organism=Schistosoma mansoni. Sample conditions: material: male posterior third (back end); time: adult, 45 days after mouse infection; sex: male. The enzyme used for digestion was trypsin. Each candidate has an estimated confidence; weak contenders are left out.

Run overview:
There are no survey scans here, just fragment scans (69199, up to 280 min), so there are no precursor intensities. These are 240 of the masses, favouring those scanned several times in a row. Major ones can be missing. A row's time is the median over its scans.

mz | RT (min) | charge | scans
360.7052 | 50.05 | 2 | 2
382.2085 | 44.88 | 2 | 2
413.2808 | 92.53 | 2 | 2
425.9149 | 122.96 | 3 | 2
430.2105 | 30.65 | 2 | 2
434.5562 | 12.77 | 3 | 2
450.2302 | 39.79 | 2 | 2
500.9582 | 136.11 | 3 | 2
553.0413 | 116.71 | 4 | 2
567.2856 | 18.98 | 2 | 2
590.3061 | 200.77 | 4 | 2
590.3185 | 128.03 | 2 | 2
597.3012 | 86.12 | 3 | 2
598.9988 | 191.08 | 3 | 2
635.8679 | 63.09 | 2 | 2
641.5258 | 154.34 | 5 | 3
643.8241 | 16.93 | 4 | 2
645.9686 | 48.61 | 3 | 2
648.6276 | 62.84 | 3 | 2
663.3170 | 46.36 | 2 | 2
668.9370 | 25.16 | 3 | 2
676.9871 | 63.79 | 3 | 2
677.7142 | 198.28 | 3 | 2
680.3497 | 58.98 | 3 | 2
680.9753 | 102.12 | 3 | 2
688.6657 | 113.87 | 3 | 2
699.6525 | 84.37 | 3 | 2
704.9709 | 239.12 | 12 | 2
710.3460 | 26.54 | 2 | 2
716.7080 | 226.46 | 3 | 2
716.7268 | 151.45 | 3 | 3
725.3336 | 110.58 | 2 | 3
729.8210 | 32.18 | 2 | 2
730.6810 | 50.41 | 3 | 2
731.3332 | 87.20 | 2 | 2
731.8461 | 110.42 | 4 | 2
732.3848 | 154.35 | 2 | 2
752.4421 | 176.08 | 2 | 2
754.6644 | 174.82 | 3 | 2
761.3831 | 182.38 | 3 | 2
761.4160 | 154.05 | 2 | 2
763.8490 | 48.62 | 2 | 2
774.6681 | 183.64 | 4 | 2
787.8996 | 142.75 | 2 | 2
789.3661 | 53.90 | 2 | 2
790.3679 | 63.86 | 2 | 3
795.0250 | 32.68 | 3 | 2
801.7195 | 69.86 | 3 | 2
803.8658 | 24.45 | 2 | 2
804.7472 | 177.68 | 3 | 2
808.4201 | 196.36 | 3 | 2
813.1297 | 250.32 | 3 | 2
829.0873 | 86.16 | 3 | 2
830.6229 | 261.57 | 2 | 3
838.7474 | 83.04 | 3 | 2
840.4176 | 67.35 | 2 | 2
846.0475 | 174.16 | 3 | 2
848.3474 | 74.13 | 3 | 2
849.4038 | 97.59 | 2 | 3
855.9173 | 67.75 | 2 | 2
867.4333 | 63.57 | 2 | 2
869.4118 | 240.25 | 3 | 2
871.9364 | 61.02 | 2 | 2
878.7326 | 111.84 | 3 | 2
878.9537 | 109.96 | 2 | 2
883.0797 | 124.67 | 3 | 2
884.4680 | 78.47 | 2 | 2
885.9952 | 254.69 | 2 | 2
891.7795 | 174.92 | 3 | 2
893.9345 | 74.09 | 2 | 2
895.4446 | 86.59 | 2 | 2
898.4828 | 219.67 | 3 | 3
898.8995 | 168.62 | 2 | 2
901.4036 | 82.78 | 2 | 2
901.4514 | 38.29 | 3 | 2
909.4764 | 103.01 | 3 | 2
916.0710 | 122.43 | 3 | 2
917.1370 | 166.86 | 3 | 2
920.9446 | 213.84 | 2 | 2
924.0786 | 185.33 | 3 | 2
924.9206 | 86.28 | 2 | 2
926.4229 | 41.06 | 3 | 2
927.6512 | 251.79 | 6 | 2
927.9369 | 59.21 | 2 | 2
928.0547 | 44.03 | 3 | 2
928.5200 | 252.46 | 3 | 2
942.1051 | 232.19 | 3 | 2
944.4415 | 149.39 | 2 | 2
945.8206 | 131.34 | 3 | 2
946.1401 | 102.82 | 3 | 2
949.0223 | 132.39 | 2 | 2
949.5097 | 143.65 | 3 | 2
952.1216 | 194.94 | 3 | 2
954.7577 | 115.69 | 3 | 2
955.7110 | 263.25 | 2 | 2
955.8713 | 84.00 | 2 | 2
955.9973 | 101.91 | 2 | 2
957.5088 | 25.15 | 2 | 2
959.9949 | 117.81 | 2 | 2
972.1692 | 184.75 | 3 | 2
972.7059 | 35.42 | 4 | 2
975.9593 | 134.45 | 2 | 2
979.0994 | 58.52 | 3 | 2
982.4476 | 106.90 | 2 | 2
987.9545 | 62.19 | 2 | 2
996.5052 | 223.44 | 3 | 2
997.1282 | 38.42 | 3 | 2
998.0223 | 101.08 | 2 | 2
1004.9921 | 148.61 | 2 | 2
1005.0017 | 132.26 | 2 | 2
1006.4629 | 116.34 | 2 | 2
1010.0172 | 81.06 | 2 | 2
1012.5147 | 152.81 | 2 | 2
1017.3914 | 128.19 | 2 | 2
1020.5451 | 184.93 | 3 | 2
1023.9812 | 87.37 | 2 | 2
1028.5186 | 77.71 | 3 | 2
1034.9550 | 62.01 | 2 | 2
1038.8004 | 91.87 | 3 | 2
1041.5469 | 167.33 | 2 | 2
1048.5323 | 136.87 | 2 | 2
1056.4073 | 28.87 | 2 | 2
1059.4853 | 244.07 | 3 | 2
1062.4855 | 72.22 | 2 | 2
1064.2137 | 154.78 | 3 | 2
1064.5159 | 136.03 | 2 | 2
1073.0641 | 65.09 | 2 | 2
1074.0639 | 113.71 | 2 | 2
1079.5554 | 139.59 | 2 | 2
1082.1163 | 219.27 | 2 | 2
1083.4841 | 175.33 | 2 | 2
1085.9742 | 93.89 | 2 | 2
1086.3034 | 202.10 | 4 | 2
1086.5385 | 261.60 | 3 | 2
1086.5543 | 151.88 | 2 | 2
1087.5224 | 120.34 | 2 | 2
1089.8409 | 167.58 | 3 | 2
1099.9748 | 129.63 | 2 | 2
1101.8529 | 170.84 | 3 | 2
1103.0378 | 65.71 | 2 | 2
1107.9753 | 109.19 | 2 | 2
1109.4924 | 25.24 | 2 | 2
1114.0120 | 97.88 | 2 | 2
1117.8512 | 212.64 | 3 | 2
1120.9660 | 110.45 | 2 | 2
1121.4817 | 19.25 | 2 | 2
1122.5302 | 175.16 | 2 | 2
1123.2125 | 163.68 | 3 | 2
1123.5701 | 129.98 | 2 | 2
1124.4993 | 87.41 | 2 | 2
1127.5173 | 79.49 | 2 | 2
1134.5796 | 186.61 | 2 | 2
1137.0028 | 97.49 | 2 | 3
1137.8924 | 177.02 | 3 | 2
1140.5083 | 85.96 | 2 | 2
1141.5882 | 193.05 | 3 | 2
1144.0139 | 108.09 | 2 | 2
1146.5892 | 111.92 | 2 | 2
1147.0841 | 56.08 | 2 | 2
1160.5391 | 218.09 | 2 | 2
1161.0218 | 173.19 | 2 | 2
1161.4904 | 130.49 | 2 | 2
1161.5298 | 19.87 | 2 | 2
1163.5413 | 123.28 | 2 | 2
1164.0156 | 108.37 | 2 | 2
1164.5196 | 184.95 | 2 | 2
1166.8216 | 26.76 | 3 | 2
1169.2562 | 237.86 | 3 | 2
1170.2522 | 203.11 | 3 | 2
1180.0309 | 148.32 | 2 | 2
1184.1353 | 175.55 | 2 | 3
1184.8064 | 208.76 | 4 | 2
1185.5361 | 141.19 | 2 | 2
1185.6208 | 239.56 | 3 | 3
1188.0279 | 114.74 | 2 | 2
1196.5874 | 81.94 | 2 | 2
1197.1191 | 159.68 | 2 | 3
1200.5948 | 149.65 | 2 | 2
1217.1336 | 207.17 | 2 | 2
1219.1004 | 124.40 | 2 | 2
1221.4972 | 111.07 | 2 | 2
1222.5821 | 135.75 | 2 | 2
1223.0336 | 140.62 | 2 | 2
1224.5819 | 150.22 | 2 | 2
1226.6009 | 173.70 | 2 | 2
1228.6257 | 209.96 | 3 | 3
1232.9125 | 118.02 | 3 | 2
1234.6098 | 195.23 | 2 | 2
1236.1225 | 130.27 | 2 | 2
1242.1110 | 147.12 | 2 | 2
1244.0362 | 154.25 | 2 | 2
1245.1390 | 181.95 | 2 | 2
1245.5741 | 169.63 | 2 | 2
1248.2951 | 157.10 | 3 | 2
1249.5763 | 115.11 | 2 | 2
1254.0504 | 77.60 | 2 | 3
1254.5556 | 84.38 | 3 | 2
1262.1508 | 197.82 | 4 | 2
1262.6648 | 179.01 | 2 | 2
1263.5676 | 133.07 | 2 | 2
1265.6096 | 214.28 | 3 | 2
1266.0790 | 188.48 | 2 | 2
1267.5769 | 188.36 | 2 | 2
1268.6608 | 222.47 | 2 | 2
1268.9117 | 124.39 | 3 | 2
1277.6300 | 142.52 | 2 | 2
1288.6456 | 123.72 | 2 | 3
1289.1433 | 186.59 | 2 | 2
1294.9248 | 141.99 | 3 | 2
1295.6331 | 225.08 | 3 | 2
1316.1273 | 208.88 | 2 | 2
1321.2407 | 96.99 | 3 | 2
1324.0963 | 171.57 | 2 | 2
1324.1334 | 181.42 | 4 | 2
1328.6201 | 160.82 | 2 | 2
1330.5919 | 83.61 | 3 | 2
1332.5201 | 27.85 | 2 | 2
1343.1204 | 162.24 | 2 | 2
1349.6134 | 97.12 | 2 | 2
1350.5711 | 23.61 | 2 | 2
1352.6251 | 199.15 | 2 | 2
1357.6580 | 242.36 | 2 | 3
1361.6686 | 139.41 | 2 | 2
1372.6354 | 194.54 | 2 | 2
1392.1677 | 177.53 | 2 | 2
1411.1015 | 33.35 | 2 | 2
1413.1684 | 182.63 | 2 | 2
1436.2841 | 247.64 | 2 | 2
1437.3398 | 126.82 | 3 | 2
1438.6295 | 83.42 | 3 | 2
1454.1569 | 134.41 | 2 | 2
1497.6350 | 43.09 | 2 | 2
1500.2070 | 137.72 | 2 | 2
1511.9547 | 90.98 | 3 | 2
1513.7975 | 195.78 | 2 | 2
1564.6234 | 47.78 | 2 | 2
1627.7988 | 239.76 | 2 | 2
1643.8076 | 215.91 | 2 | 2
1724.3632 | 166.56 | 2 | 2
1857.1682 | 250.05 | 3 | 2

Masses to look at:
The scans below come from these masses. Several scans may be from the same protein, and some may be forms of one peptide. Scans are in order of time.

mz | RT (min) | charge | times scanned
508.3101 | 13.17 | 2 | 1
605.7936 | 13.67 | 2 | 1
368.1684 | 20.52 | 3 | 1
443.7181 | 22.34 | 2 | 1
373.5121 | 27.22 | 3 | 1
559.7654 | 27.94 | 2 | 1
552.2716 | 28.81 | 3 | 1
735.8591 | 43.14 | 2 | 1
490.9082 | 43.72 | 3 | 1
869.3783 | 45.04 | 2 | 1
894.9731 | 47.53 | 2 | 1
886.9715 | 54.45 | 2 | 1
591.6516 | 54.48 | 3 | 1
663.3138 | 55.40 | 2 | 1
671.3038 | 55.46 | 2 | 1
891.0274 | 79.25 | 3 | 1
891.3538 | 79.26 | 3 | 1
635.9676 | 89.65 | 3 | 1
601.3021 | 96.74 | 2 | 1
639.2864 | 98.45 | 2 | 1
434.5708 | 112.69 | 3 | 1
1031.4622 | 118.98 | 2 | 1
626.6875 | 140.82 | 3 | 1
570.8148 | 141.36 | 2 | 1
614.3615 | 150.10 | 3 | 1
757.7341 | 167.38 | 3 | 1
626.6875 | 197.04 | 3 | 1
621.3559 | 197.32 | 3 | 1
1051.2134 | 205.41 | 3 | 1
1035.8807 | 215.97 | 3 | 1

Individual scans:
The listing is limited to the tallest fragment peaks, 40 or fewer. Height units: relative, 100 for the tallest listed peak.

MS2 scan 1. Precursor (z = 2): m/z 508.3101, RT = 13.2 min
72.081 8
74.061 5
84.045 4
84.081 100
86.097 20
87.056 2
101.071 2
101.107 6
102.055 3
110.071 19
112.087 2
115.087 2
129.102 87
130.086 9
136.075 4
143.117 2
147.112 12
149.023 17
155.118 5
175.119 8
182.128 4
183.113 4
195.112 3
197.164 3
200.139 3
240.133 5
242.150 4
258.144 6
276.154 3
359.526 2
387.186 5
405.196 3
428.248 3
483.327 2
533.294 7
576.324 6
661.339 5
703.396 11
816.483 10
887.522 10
Annotated peaks: y1 147.112; y2 276.154; y3 405.196; y4 533.294; y6 703.396; y7 816.483; y8 887.522; b2 200.139; b5 483.327; y1-H2O 129.102; y1-NH3 130.086; y2-H2O 258.144; y3-H2O 387.186; b2-H2O 182.128; b2-NH3 183.113; a1 101.107; int AIG 242.150; int GIKE 428.248; immonium E-H2O 84.045; immonium K-NH3 84.081; immonium L/I 86.097; immonium E 102.055
Plausible peptides:
#1 KAIGIKEEK: almost certain
From: Large ribosomal subunit protein eL28 (G4VSC8)

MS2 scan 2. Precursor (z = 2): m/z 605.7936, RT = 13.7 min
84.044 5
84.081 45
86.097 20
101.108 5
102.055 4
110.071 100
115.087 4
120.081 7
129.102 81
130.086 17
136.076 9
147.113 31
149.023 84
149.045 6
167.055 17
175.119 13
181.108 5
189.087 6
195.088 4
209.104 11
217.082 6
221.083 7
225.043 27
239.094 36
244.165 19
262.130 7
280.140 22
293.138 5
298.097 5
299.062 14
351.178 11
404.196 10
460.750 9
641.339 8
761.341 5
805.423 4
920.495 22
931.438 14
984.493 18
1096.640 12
Annotated peaks: y1 147.113; y2 244.165; y3 404.196; y6 761.341; y8 931.438; b3 280.140; b4 351.178; y1-H2O 129.102; y1-NH3 130.086; b3-H2O 262.130; a2 115.087; immonium K-NH3 84.081; immonium K 101.108; immonium H 110.071; immonium Y 136.076
Plausible peptides:
#1 AAHAVGYHC[Carbamidomethyl]PK: almost certain
From: Protein Wnt (A0A3Q0KQY3)

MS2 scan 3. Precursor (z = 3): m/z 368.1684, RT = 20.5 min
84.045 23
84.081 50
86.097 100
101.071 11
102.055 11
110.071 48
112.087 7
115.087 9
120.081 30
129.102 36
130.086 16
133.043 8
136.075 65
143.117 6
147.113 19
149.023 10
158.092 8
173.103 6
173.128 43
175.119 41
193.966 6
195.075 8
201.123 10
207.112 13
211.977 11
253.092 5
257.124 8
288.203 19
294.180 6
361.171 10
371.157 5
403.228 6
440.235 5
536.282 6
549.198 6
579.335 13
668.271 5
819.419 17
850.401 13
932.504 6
Annotated peaks: y1 147.113; b4 549.198; y1-H2O 129.102; y1-NH3 130.086; b3-H2O 371.157; a3 361.171; immonium K-NH3 84.081; immonium L/I 86.097; immonium H 110.071; immonium F 120.081; immonium C(cam) 133.043
Plausible peptides:
#1 HNHC[Carbamidomethyl]FLM[Oxidation]K: highly likely
From: Large ribosomal subunit protein eL28 (G4VSC8)

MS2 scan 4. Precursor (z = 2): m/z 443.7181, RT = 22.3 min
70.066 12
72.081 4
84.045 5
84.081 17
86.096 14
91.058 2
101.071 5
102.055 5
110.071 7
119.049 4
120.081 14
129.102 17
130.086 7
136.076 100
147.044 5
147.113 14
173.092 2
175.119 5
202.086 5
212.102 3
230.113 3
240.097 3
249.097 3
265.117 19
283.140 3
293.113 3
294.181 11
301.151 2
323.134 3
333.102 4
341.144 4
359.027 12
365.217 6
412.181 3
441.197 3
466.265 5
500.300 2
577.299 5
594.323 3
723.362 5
Annotated peaks: y1 147.113; y2 294.181; y3 365.217; y4 466.265; y5 594.323; y6 723.362; b2 293.113; y1-H2O 129.102; y1-NH3 130.086; y5-NH3 577.299; a2 265.117; int TA 173.092; int QT-H2O 212.102; int QT 230.113; int QTA-H2O 283.140; int QTA 301.151; immonium E-H2O 84.045; immonium K-NH3 84.081; immonium Q 101.071; immonium E 102.055; immonium F 120.081; immonium Y 136.076
Plausible peptides:
#1 YEQTAFK: almost certain
From: Carbonic anhydrase (A0A3Q0KSG2)

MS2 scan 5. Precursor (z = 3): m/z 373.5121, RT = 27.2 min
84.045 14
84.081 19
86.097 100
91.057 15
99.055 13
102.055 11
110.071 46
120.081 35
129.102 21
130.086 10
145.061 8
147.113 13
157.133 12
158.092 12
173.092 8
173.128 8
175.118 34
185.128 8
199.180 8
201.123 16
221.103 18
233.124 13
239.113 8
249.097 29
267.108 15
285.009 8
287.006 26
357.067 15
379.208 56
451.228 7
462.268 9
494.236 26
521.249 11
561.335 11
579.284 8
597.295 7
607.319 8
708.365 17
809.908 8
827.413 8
Annotated peaks: y1 175.118; y3 379.208; y4 494.236; y5 607.319; y6 708.365; b2 145.061; y1-NH3 158.092; y7-H2O 827.413; int HT-H2O 221.103; int HT 239.113; int EH-H2O 249.097; int EH 267.108; immonium E-H2O 84.045; immonium L/I 86.097; immonium E 102.055; immonium H 110.071; immonium F 120.081
Plausible peptides:
#1 GSEHTIDGFR: almost certain
From: Carbonic anhydrase (A0A3Q0KSG2)

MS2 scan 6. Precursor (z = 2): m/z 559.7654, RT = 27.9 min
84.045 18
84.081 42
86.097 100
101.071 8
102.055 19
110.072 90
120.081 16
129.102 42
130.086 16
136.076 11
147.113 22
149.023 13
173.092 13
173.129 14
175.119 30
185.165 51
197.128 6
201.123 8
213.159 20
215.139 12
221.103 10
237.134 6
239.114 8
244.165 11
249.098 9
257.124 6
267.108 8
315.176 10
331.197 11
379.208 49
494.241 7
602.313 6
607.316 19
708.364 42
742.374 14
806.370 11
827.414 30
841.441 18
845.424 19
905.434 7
Same neutral mass as scan 5, at another charge. Recurring here: scan 5's y1, y3, y5 and y6.
Annotated peaks: y1 175.119; y3 379.208; y5 607.316; y6 708.364; y7 845.424; y7-H2O 827.414; int TI-H2O 197.128; int TI 215.139; int HT-H2O 221.103; int HT 239.114; int EH-H2O 249.098; int EH 267.108; immonium E-H2O 84.045; immonium L/I 86.097; immonium E 102.055; immonium H 110.072; immonium F 120.081
Plausible peptides:
#1 GSEHTIDGFR: almost certain
From: Carbonic anhydrase (A0A3Q0KSG2)
Probably co-isolated: VIVGM[Oxidation]AAESPK (2+), giving y1 147.113; b2 213.159; y2 244.165; y3 331.197; y6 602.313; y8 806.370; y9 905.434

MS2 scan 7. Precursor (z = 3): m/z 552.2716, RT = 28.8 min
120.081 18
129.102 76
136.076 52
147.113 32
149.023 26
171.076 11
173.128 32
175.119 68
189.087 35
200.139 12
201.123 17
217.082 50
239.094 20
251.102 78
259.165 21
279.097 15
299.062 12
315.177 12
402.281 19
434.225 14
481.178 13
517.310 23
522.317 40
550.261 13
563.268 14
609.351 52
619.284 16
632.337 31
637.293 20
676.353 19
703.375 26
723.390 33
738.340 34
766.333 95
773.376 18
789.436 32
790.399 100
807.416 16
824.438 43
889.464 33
Annotated peaks: y1 175.119; y3 402.281; y4 517.310; y5 632.337; y6 703.375; y7 790.399; y8 889.464; b4 550.261; b5 637.293; b6 766.333; y7-NH3 773.376; b5-H2O 619.284; a6 738.340; immonium Y 136.076
Plausible peptides:
#1 TRYESEVSADDVKR: almost certain
From: Vacuolar-sorting protein SNF8 (G4LYR8)

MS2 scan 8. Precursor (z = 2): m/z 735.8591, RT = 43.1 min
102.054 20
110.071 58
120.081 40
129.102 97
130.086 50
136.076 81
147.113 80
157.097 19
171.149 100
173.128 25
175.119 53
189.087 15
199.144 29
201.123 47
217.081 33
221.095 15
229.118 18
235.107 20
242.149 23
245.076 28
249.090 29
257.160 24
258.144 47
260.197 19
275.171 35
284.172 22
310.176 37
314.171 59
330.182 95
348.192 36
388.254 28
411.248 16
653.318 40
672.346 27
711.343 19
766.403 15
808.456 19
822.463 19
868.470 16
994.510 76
Annotated peaks: y1 147.113; y2 310.176; y6 808.456; b2 249.090; y1-H2O 129.102; y1-NH3 130.086; a2 221.095; immonium E 102.054; immonium Y 136.076
Plausible peptides:
#1 M[Oxidation]TADEVKEQIYK: highly likely
From: Small ribosomal subunit protein uS15 (G4VJD7)

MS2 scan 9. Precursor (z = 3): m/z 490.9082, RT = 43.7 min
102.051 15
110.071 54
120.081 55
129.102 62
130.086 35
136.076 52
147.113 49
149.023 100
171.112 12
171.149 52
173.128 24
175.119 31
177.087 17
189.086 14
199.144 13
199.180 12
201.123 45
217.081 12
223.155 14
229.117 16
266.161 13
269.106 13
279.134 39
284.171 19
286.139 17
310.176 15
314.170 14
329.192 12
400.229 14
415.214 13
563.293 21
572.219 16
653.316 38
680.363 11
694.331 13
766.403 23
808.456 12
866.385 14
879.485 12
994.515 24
The same neutral mass as scan 8, at another charge. Recurring here: that scan's y1, y2 and y6.
Annotated peaks: y1 147.113; y2 310.176; y5 680.363; y6 808.456; y1-H2O 129.102; y1-NH3 130.086; immonium Y 136.076
Plausible peptides:
#1 M[Oxidation]TADEVKEQIYK: highly likely
From: Small ribosomal subunit protein uS15 (G4VJD7)

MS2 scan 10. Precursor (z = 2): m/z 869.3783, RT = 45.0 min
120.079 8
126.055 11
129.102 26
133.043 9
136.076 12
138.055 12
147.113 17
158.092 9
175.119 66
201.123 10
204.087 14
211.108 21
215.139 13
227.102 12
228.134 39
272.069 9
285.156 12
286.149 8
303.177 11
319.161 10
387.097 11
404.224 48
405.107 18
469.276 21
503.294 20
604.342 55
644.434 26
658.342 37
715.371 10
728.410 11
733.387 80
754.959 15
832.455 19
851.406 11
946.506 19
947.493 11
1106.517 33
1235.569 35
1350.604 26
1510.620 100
Annotated peaks: y1 175.119; y2 303.177; y3 404.224; y4 503.294; y5 604.342; y6 733.387; y7 832.455; y8 946.506; y9 1106.517; y10 1235.569; y11 1350.604; y12 1510.620; b2 228.134; y1-NH3 158.092; y2-NH3 286.149; y6-H2O 715.371; b2-NH3 211.108; int TV 201.123; int C[Carbamidomethyl]DE-H2O 387.097; int C[Carbamidomethyl]DE 405.107; immonium C(cam) 133.043
Plausible peptides:
#1 VQC[Carbamidomethyl]DEC[Carbamidomethyl]NVETVTQR: almost certain
From: Protein Wnt (A0A3Q0KQY3)

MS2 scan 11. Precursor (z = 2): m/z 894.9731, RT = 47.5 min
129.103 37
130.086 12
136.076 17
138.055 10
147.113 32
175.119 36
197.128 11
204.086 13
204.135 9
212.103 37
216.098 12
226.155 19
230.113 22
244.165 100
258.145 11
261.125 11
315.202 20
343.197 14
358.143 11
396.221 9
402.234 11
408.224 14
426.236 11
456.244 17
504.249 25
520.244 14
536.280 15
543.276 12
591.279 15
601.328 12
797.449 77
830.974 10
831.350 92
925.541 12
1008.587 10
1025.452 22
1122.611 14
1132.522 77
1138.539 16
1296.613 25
Annotated peaks: y1 147.113; y2 244.165; y3 315.202; y4 402.234; y6 601.328; y8 797.449; y9 925.541; b3 230.113; b4 343.197; y1-H2O 129.103; y1-NH3 130.086; y2-H2O 226.155; y10-CH4SO 1008.587; b3-H2O 212.103; b5-CH4SO 426.236; int PVAQ 396.221
Plausible peptides:
#1 ASALM[Oxidation]LNM[Oxidation]KPVAQSAPK: almost certain
From: Large ribosomal subunit protein eL28 (G4VSC8)

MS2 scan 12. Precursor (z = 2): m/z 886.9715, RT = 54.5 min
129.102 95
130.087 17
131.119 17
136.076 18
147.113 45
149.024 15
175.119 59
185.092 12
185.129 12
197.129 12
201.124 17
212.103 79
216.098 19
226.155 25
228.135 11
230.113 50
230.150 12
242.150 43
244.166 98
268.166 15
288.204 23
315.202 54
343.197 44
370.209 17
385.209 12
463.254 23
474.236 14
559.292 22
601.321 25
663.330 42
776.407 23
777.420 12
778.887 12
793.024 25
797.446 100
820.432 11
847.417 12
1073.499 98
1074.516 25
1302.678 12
Compared with scan 11, this peptide measures about 16.00 Da lighter. Recurring here: scan 11's b3, b4, y1, y2, y3 and y8.
Annotated peaks: y1 147.113; y2 244.166; y3 315.202; y8 797.446; b3 230.113; b4 343.197; b5 474.236; y1-H2O 129.102; y1-NH3 130.087; y2-H2O 226.155; y4-NH3 385.209; b3-H2O 212.103; int AL 185.129; int PV 197.129; int QS 216.098; int LN 228.135; int PVA 268.166
Plausible peptides:
#1 ASALMLNM[Oxidation]KPVAQSAPK: almost certain
From: Large ribosomal subunit protein eL28 (G4VSC8)

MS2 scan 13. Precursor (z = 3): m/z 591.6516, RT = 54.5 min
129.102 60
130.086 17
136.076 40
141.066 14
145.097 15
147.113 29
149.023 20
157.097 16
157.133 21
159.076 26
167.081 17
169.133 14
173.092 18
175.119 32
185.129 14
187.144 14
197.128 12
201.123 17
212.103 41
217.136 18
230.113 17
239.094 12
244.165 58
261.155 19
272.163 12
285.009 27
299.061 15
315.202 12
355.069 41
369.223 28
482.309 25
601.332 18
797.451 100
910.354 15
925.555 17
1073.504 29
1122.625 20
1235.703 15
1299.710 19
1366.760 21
Same neutral mass as scan 12, in a different charge state and at about the same time. The peaks in common include scan 12's b3, y1, y2, y3 and y8.
Annotated peaks: y1 147.113; y2 244.165; y3 315.202; y6 601.332; y8 797.451; y9 925.555; y12 1299.710; b2 159.076; b3 230.113; y1-H2O 129.102; y1-NH3 130.086; y11-CH4SO 1122.625; y12-CH4SO 1235.703; y13-CH4SO 1366.760; b2-H2O 141.066; b3-H2O 212.103; int SAL 272.163
Plausible peptides:
#1 ASALMLNM[Oxidation]KPVAQSAPK: highly likely
#2 ASALM[Oxidation]LNMKPVAQSAPK: less likely
From: Large ribosomal subunit protein eL28 (G4VSC8)

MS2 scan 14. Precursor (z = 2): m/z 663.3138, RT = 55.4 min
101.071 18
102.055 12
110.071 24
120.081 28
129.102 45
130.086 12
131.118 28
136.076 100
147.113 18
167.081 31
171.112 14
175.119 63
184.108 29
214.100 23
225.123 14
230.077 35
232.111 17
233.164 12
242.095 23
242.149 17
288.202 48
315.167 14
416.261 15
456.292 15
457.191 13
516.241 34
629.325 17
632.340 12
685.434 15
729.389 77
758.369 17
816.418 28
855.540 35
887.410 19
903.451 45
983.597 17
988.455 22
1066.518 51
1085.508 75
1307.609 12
Annotated peaks: y1 175.119; y4 416.261; y6 632.340; y7 729.389; y8 816.418; y9 903.451; y10 1066.518; b2-H2O 242.095; a1 101.071; a2 232.111; int AIG 242.149; immonium E 102.055; immonium Y 136.076
Plausible peptides:
#1 QMYSSPSEAIGR: almost certain
From: Carbonic anhydrase (A0A3Q0KSG2)

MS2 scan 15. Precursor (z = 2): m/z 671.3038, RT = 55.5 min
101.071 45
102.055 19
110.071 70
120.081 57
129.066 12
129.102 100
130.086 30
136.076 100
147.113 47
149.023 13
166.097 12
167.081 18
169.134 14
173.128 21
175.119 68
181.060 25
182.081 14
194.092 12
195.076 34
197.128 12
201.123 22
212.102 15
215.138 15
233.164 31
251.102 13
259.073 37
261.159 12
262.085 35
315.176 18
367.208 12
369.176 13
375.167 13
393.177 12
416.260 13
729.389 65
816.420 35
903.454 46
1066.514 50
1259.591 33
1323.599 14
Compared with scan 14, this peptide measures about 15.98 Da heavier. The peaks in common include scan 14's y1, y4, y7, y8, y9 and y10.
Annotated peaks: y1 175.119; y4 416.260; y7 729.389; y8 816.420; y9 903.454; y10 1066.514; b2-CH4SO 212.102; b2-NH3 259.073; b3-CH4SO 375.167; a1 101.071; immonium E 102.055; immonium Y 136.076
Plausible peptides:
#1 QM[Oxidation]YSSPSEAIGR: almost certain
From: Carbonic anhydrase (A0A3Q0KSG2)

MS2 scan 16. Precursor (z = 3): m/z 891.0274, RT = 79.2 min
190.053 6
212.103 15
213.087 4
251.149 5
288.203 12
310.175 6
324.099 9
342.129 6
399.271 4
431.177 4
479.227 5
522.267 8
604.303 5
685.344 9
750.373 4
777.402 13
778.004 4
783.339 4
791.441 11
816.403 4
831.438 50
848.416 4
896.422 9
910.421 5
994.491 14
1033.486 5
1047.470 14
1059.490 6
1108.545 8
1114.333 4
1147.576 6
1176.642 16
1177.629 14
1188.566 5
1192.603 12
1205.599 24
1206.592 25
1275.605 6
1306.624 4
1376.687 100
Annotated peaks: y2 310.175; y7 831.438; y8 994.491; y9 1108.545; y10 1205.599; y11 1306.624; b2 324.099; y10-NH3 1188.566; int PSSHL 522.267; y10 isotope 1206.592
Plausible peptides:
#1 YC[Carbamidomethyl]SC[Carbamidomethyl]GDEDGSYATPNYPSSHLYK: highly likely
From: Protein Wnt (A0A3Q0KQY3)

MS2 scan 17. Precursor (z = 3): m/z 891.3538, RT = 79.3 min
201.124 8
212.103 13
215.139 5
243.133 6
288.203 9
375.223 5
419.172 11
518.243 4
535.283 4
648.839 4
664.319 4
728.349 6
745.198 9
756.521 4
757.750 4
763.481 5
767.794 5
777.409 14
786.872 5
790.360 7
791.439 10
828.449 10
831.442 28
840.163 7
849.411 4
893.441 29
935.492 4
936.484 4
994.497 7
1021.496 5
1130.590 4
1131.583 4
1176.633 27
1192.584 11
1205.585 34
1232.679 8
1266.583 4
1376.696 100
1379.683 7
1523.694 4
Annotated peaks: y7 831.442; y8 994.497; y10 1205.585; y13-NH3 1523.694
Plausible peptides:
#1 YC[Carbamidomethyl]SC[Carbamidomethyl]GDEDGSYATPNYPSSHLYK with an M+1 precursor: about even
#2 YC[Carbamidomethyl]SC[Carbamidomethyl]GDEDGSYATPN[Deamidated]YPSSHLYK: less likely
From: Protein Wnt (A0A3Q0KQY3), if the peptide is right

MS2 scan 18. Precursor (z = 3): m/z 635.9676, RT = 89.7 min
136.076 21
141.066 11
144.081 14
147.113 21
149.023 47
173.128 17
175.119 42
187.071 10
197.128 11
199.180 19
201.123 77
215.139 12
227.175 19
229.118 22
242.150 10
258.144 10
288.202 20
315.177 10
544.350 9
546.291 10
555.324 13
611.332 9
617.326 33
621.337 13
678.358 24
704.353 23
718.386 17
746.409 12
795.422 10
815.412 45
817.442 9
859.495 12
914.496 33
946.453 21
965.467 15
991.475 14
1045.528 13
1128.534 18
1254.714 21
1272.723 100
Annotated peaks: none made
Plausible peptides: none found

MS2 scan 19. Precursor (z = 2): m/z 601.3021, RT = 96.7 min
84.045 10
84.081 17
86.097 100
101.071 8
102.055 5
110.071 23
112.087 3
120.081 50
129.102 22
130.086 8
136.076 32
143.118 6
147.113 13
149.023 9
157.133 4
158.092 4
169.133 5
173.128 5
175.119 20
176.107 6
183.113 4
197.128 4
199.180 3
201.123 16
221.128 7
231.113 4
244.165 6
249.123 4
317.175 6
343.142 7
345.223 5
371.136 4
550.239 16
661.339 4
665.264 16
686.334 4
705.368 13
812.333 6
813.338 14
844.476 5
Annotated peaks: y1 175.119; y6 705.368; b2 249.123; y1-NH3 158.092; b2-H2O 231.113; a2 221.128; immonium R-NH3 112.087; immonium F 120.081; immonium Y 136.076
Plausible peptides:
#1 FTFTPYGVNR: highly likely
From: Histone acetyltransferase type B catalytic subunit (A0A3Q0KTR2)

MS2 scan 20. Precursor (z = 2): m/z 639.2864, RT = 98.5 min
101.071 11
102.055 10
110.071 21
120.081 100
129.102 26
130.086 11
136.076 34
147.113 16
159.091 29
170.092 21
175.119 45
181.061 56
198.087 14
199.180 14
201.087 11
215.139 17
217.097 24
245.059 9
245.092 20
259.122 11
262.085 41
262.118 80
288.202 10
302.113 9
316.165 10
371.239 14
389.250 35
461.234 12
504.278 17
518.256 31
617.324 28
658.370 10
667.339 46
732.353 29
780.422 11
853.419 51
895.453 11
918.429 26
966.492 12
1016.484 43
Annotated peaks: y1 175.119; y2 288.202; y3 389.250; y4 504.278; y5 667.339; y6 853.419; y7 1016.484; b2 262.085; y3-H2O 371.239; b2-CH4SO 198.087; b2-NH3 245.059; immonium Y 136.076; immonium W 159.091
Plausible peptides:
#1 NM[Oxidation]YWYDTLR: almost certain
From: Putative peripheral-type benzodiazepine receptor (G4VJX2)

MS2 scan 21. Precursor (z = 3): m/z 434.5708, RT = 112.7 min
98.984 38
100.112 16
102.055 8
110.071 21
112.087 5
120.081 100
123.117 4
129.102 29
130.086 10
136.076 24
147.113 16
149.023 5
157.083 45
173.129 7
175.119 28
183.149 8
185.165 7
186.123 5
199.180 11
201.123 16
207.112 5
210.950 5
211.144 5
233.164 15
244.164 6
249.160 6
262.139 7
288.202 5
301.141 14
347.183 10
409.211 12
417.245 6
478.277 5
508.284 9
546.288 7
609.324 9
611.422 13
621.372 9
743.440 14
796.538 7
Annotated peaks: y1 175.119; y4 508.284; y5 621.372; immonium E 102.055; immonium H 110.071; immonium R-NH3 112.087; immonium F 120.081
Plausible peptides:
#1 FPLEGHIVSFR: highly likely
From: Carbonic anhydrase (A0A3Q0KSG2)

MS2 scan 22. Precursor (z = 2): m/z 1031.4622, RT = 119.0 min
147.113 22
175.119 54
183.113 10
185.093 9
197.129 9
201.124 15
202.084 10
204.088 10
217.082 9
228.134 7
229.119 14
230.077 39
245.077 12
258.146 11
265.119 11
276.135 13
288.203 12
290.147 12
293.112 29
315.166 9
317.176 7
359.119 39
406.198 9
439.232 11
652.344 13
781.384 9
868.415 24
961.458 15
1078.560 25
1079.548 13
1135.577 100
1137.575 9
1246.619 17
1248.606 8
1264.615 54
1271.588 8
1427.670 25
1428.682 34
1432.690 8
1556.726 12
Annotated peaks: y1 175.119; y3 439.232; y5 652.344; y6 781.384; y7 868.415; y9 1078.560; y10 1135.577; y11 1264.615; y12 1427.670; b2 230.077; b3 359.119; y11-H2O 1246.619; a2 202.084; int LS-H2O 183.113; int LS 201.124; int SE 217.082; int DE 245.077; int TY 265.119; int FQ 276.135; int YE 293.112; int NVT 315.166; y12 isotope 1428.682
Plausible peptides:
#1 NDEFQYEGPLSENVTYR with an M+1 precursor: highly likely
From: PDZ domain-containing protein (A0A5K4F5C9)

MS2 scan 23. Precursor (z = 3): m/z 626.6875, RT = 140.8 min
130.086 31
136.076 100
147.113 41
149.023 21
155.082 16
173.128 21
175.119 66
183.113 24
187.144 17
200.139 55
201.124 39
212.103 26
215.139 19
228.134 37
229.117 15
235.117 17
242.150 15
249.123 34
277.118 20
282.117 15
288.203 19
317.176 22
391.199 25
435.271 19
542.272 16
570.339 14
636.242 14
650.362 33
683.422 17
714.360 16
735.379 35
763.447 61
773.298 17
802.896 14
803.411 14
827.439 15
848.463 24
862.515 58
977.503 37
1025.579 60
Annotated peaks: none made
Plausible peptides: not identified

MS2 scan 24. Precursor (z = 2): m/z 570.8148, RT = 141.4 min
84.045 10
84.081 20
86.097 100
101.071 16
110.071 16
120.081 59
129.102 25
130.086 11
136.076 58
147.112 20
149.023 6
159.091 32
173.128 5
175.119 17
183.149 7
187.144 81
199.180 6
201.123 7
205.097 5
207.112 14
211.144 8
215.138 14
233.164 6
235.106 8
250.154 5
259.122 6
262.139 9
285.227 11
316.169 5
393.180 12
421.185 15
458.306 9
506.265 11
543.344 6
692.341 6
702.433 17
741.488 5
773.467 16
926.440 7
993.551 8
Annotated peaks: y1 175.119; y4 458.306; y6 702.433; y7 773.467; y9 993.551; b2 205.097; b4-H2O 421.185; int YA-CO 207.112; int YA 235.106; int AML 316.169; immonium L/I 86.097; immonium F 120.081; immonium Y 136.076
Plausible peptides:
#1 FGYAMLAVLR: almost certain
From: Protein Wnt (A0A3Q0KQY3)
Probably co-isolated: TLSFWLMDK (2+), giving y1 147.112; b2 215.138; y2 262.139; y3 393.180; y4 506.265; y5 692.341; y7 926.440

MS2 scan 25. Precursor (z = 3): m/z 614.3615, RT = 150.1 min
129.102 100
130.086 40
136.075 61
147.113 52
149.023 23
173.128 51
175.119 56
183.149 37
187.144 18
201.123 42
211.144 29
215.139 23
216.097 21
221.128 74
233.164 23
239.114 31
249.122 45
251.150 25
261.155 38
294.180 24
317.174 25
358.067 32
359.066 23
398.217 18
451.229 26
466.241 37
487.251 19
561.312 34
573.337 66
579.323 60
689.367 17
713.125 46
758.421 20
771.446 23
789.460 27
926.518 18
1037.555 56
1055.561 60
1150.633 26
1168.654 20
Annotated peaks: y1 147.113; y2 261.155; b2 239.114; b5 466.241; b6 579.323; b8 789.460; b9 926.518; b10 1055.561; b11 1168.654; y1-H2O 129.102; y1-NH3 130.086; b6-H2O 561.312; b8-H2O 771.446; b10-H2O 1037.555; b11-H2O 1150.633; int TGG 216.097
Plausible peptides:
#1 HTGGIIPLHELVSLLNK: almost certain
From: Vacuolar-sorting protein SNF8 (G4LYR8)

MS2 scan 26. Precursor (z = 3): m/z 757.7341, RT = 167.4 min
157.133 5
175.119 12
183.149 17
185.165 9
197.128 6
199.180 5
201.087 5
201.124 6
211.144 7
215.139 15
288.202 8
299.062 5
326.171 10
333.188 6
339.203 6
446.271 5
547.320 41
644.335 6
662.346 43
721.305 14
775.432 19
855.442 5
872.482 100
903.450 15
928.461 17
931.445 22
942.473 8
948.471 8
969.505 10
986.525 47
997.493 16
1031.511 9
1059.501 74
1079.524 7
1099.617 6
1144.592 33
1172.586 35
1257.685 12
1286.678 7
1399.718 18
Annotated peaks: y1 175.119; y3 333.188; y4 446.271; y5 547.320; y6 662.346; y7 775.432; y8 872.482; y9 986.525; y10 1099.617; b6 721.305; b8 931.445; b9 1059.501; b10 1172.586; b12 1399.718; y6-H2O 644.335; y9-NH3 969.505; a8 903.450; a9 1031.511; a10 1144.592; int PI-CO 183.149; int TL-H2O 197.128; int PI 211.144; int TL 215.139; int PID 326.171; int PIQ 339.203
Plausible peptides:
#1 MGDNFRPIQLLNPIDTLASR: almost certain
From: Carbonic anhydrase (A0A3Q0KSG2)

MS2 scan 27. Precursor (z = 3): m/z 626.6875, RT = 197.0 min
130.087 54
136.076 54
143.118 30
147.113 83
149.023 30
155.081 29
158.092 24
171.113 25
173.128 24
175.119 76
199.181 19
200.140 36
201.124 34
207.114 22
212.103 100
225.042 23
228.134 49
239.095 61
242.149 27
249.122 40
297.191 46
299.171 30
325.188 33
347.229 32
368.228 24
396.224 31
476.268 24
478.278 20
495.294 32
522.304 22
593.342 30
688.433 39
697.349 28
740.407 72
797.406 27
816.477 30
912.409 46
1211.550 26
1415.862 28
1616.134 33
Annotated peaks: y1 147.113; y3 347.229; y4 476.268; y6 688.433; y7 816.477; b2 155.081; b3 212.103; b4 325.188; b5 396.224; b6 495.294; y1-NH3 130.087; a4 297.191; a5 368.228; int GGL 228.134; int GLA 242.149; int GGLA 299.171; int HQIV 478.278
Plausible peptides:
#1 PGGLAVLGIM[Oxidation]HQIVESIK: almost certain
From: Carbonic anhydrase (A0A3Q0KSG2)

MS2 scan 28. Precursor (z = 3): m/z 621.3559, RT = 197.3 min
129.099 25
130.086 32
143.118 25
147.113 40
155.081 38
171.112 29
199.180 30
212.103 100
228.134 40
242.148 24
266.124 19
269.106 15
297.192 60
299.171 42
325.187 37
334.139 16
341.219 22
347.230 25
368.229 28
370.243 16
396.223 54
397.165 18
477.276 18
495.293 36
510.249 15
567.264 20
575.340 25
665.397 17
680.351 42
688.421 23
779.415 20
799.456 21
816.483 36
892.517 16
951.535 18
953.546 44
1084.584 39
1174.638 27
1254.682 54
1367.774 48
Against scan 27, the neutral mass is about 15.99 Da lighter. Recurring here: that scan's b3, b4, b5, b6, y1, y3, y6 and y7.
Annotated peaks: y1 147.113; y3 347.230; y5 575.340; y6 688.421; y7 816.483; y8 953.546; y8 2+ 477.276; y9 1084.584; y11 1254.682; y12 1367.774; b2 155.081; b3 212.103; b4 325.187; b5 396.223; b6 495.293; b8 665.397; b12 1174.638; y1-NH3 130.086; y7-NH3 799.456; a4 297.192; a5 368.229; int GL-CO 143.118; int GL 171.112; int GGL 228.134; int QI 242.148; int HQ 266.124; int MH 269.106; int GGLA 299.171; int QIV 341.219; int MHQ 397.165; int IMHQ 510.249
Plausible peptides:
#1 PGGLAVLGIMHQIVESIK: almost certain
From: Carbonic anhydrase (A0A3Q0KSG2)

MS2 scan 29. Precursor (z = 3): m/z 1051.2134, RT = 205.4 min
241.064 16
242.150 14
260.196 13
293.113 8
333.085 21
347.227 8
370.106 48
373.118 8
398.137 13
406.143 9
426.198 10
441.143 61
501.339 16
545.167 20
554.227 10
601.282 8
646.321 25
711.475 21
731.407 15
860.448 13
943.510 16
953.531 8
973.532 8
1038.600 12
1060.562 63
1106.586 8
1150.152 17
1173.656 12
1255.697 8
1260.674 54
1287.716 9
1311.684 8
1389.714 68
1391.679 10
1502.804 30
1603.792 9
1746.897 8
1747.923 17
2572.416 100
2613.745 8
Annotated peaks: y2 260.196; y3 347.227; y8 953.531; y25 2572.416; b3 406.143
Plausible peptides:
#1 [Gln->pyro-Glu]-QMYSSPSEAIGRPGGLAVLGIMHQIVESIK: about even
From: Carbonic anhydrase (A0A3Q0KSG2), if the peptide is right

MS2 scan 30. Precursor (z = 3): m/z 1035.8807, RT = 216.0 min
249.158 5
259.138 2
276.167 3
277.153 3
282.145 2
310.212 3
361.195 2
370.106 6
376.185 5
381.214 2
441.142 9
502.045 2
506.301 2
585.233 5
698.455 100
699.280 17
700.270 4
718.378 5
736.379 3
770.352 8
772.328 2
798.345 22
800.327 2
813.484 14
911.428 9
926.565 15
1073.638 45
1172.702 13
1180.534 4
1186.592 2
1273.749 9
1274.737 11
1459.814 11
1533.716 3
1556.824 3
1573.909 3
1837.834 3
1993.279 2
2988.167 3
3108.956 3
Annotated peaks: y2 276.167; y6 698.455; y7 813.484; y8 926.565; y9 1073.638; y10 1172.702; y11 1273.749; y12 1459.814; b2 277.153; b7 736.379; b14 1533.716; y2-NH3 259.138; b7-H2O 718.378; a2 249.158; int PVL 310.212; int FID 376.185; int PPC[Carbamidomethyl]TE 585.233; int PPC[Carbamidomethyl]TEN 699.280
Plausible peptides:
#1 YLGSLTTPPC[Carbamidomethyl]TENVLWTVFIDPVLITR: highly likely
From: Carbonic anhydrase (A0A3Q0KSG2)

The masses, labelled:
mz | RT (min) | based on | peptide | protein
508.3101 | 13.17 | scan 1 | KAIGIKEEK | Large ribosomal subunit protein eL28 (G4VSC8)
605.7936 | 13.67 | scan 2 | AAHAVGYHC[Carbamidomethyl]PK | Protein Wnt (A0A3Q0KQY3)
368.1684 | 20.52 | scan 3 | HNHC[Carbamidomethyl]FLM[Oxidation]K | Large ribosomal subunit protein eL28 (G4VSC8)
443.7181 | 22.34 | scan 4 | YEQTAFK | Carbonic anhydrase (A0A3Q0KSG2)
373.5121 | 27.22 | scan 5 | GSEHTIDGFR | Carbonic anhydrase (A0A3Q0KSG2)
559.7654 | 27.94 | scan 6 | GSEHTIDGFR | Carbonic anhydrase (A0A3Q0KSG2)
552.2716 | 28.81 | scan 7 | TRYESEVSADDVKR | Vacuolar-sorting protein SNF8 (G4LYR8)
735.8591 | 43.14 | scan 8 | M[Oxidation]TADEVKEQIYK | Small ribosomal subunit protein uS15 (G4VJD7)
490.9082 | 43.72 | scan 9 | M[Oxidation]TADEVKEQIYK | Small ribosomal subunit protein uS15 (G4VJD7)
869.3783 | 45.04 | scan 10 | VQC[Carbamidomethyl]DEC[Carbamidomethyl]NVETVTQR | Protein Wnt (A0A3Q0KQY3)
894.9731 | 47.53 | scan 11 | ASALM[Oxidation]LNM[Oxidation]KPVAQSAPK | Large ribosomal subunit protein eL28 (G4VSC8)
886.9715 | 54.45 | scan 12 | ASALMLNM[Oxidation]KPVAQSAPK | Large ribosomal subunit protein eL28 (G4VSC8)
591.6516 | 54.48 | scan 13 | ASALMLNM[Oxidation]KPVAQSAPK (site uncertain) | Large ribosomal subunit protein eL28 (G4VSC8)
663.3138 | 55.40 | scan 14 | QMYSSPSEAIGR | Carbonic anhydrase (A0A3Q0KSG2)
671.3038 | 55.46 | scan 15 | QM[Oxidation]YSSPSEAIGR | Carbonic anhydrase (A0A3Q0KSG2)
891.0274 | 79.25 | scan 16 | YC[Carbamidomethyl]SC[Carbamidomethyl]GDEDGSYATPNYPSSHLYK | Protein Wnt (A0A3Q0KQY3)
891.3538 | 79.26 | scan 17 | YC[Carbamidomethyl]SC[Carbamidomethyl]GDEDGSYATPNYPSSHLYK with an M+1 precursor (uncertain) | Protein Wnt (A0A3Q0KQY3), if the peptide is right
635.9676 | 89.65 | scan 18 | unlabelled | -
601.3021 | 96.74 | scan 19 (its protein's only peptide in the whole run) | FTFTPYGVNR | Histone acetyltransferase type B catalytic subunit (A0A3Q0KTR2) (rests on one peptide)
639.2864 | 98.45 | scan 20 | NM[Oxidation]YWYDTLR | Putative peripheral-type benzodiazepine receptor (G4VJX2)
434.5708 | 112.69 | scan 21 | FPLEGHIVSFR | Carbonic anhydrase (A0A3Q0KSG2)
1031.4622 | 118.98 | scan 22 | NDEFQYEGPLSENVTYR with an M+1 precursor | PDZ domain-containing protein (A0A5K4F5C9)
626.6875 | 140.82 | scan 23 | unlabelled | -
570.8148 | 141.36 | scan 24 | FGYAMLAVLR | Protein Wnt (A0A3Q0KQY3)
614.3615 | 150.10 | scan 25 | HTGGIIPLHELVSLLNK | Vacuolar-sorting protein SNF8 (G4LYR8)
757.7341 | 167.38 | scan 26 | MGDNFRPIQLLNPIDTLASR | Carbonic anhydrase (A0A3Q0KSG2)
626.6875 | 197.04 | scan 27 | PGGLAVLGIM[Oxidation]HQIVESIK | Carbonic anhydrase (A0A3Q0KSG2)
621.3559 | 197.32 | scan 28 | PGGLAVLGIMHQIVESIK | Carbonic anhydrase (A0A3Q0KSG2)
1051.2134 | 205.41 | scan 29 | [Gln->pyro-Glu]-QMYSSPSEAIGRPGGLAVLGIMHQIVESIK (uncertain) | Carbonic anhydrase (A0A3Q0KSG2), if the peptide is right
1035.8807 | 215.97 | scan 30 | YLGSLTTPPC[Carbamidomethyl]TENVLWTVFIDPVLITR | Carbonic anhydrase (A0A3Q0KSG2)

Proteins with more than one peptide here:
- Scans 1, 3, 11, 12 and 13: 3 peptides of Large ribosomal subunit protein eL28 (G4VSC8). These scans cover residues 12-19, 47-55 and 114-130 of its 134 residues.
- Scans 2, 10, 16 and 24: 4 peptides of Protein Wnt (A0A3Q0KQY3). These scans cover residues 100-120, 175-197 and 588-601 of its 603 residues. Scan 17 may belong here too.
- Scans 4, 5, 6, 14, 15, 21, 26, 27, 28 and 30: 7 peptides of Carbonic anhydrase (A0A3Q0KSG2). These scans cover residues 127-147, 149-185, 226-252 and 272-291 of its 323 residues. Scan 29 may belong here too.
- Scans 7 and 25: 2 peptides of Vacuolar-sorting protein SNF8 (G4LYR8). These scans cover residues 113-129 and 132-145 of its 248 residues.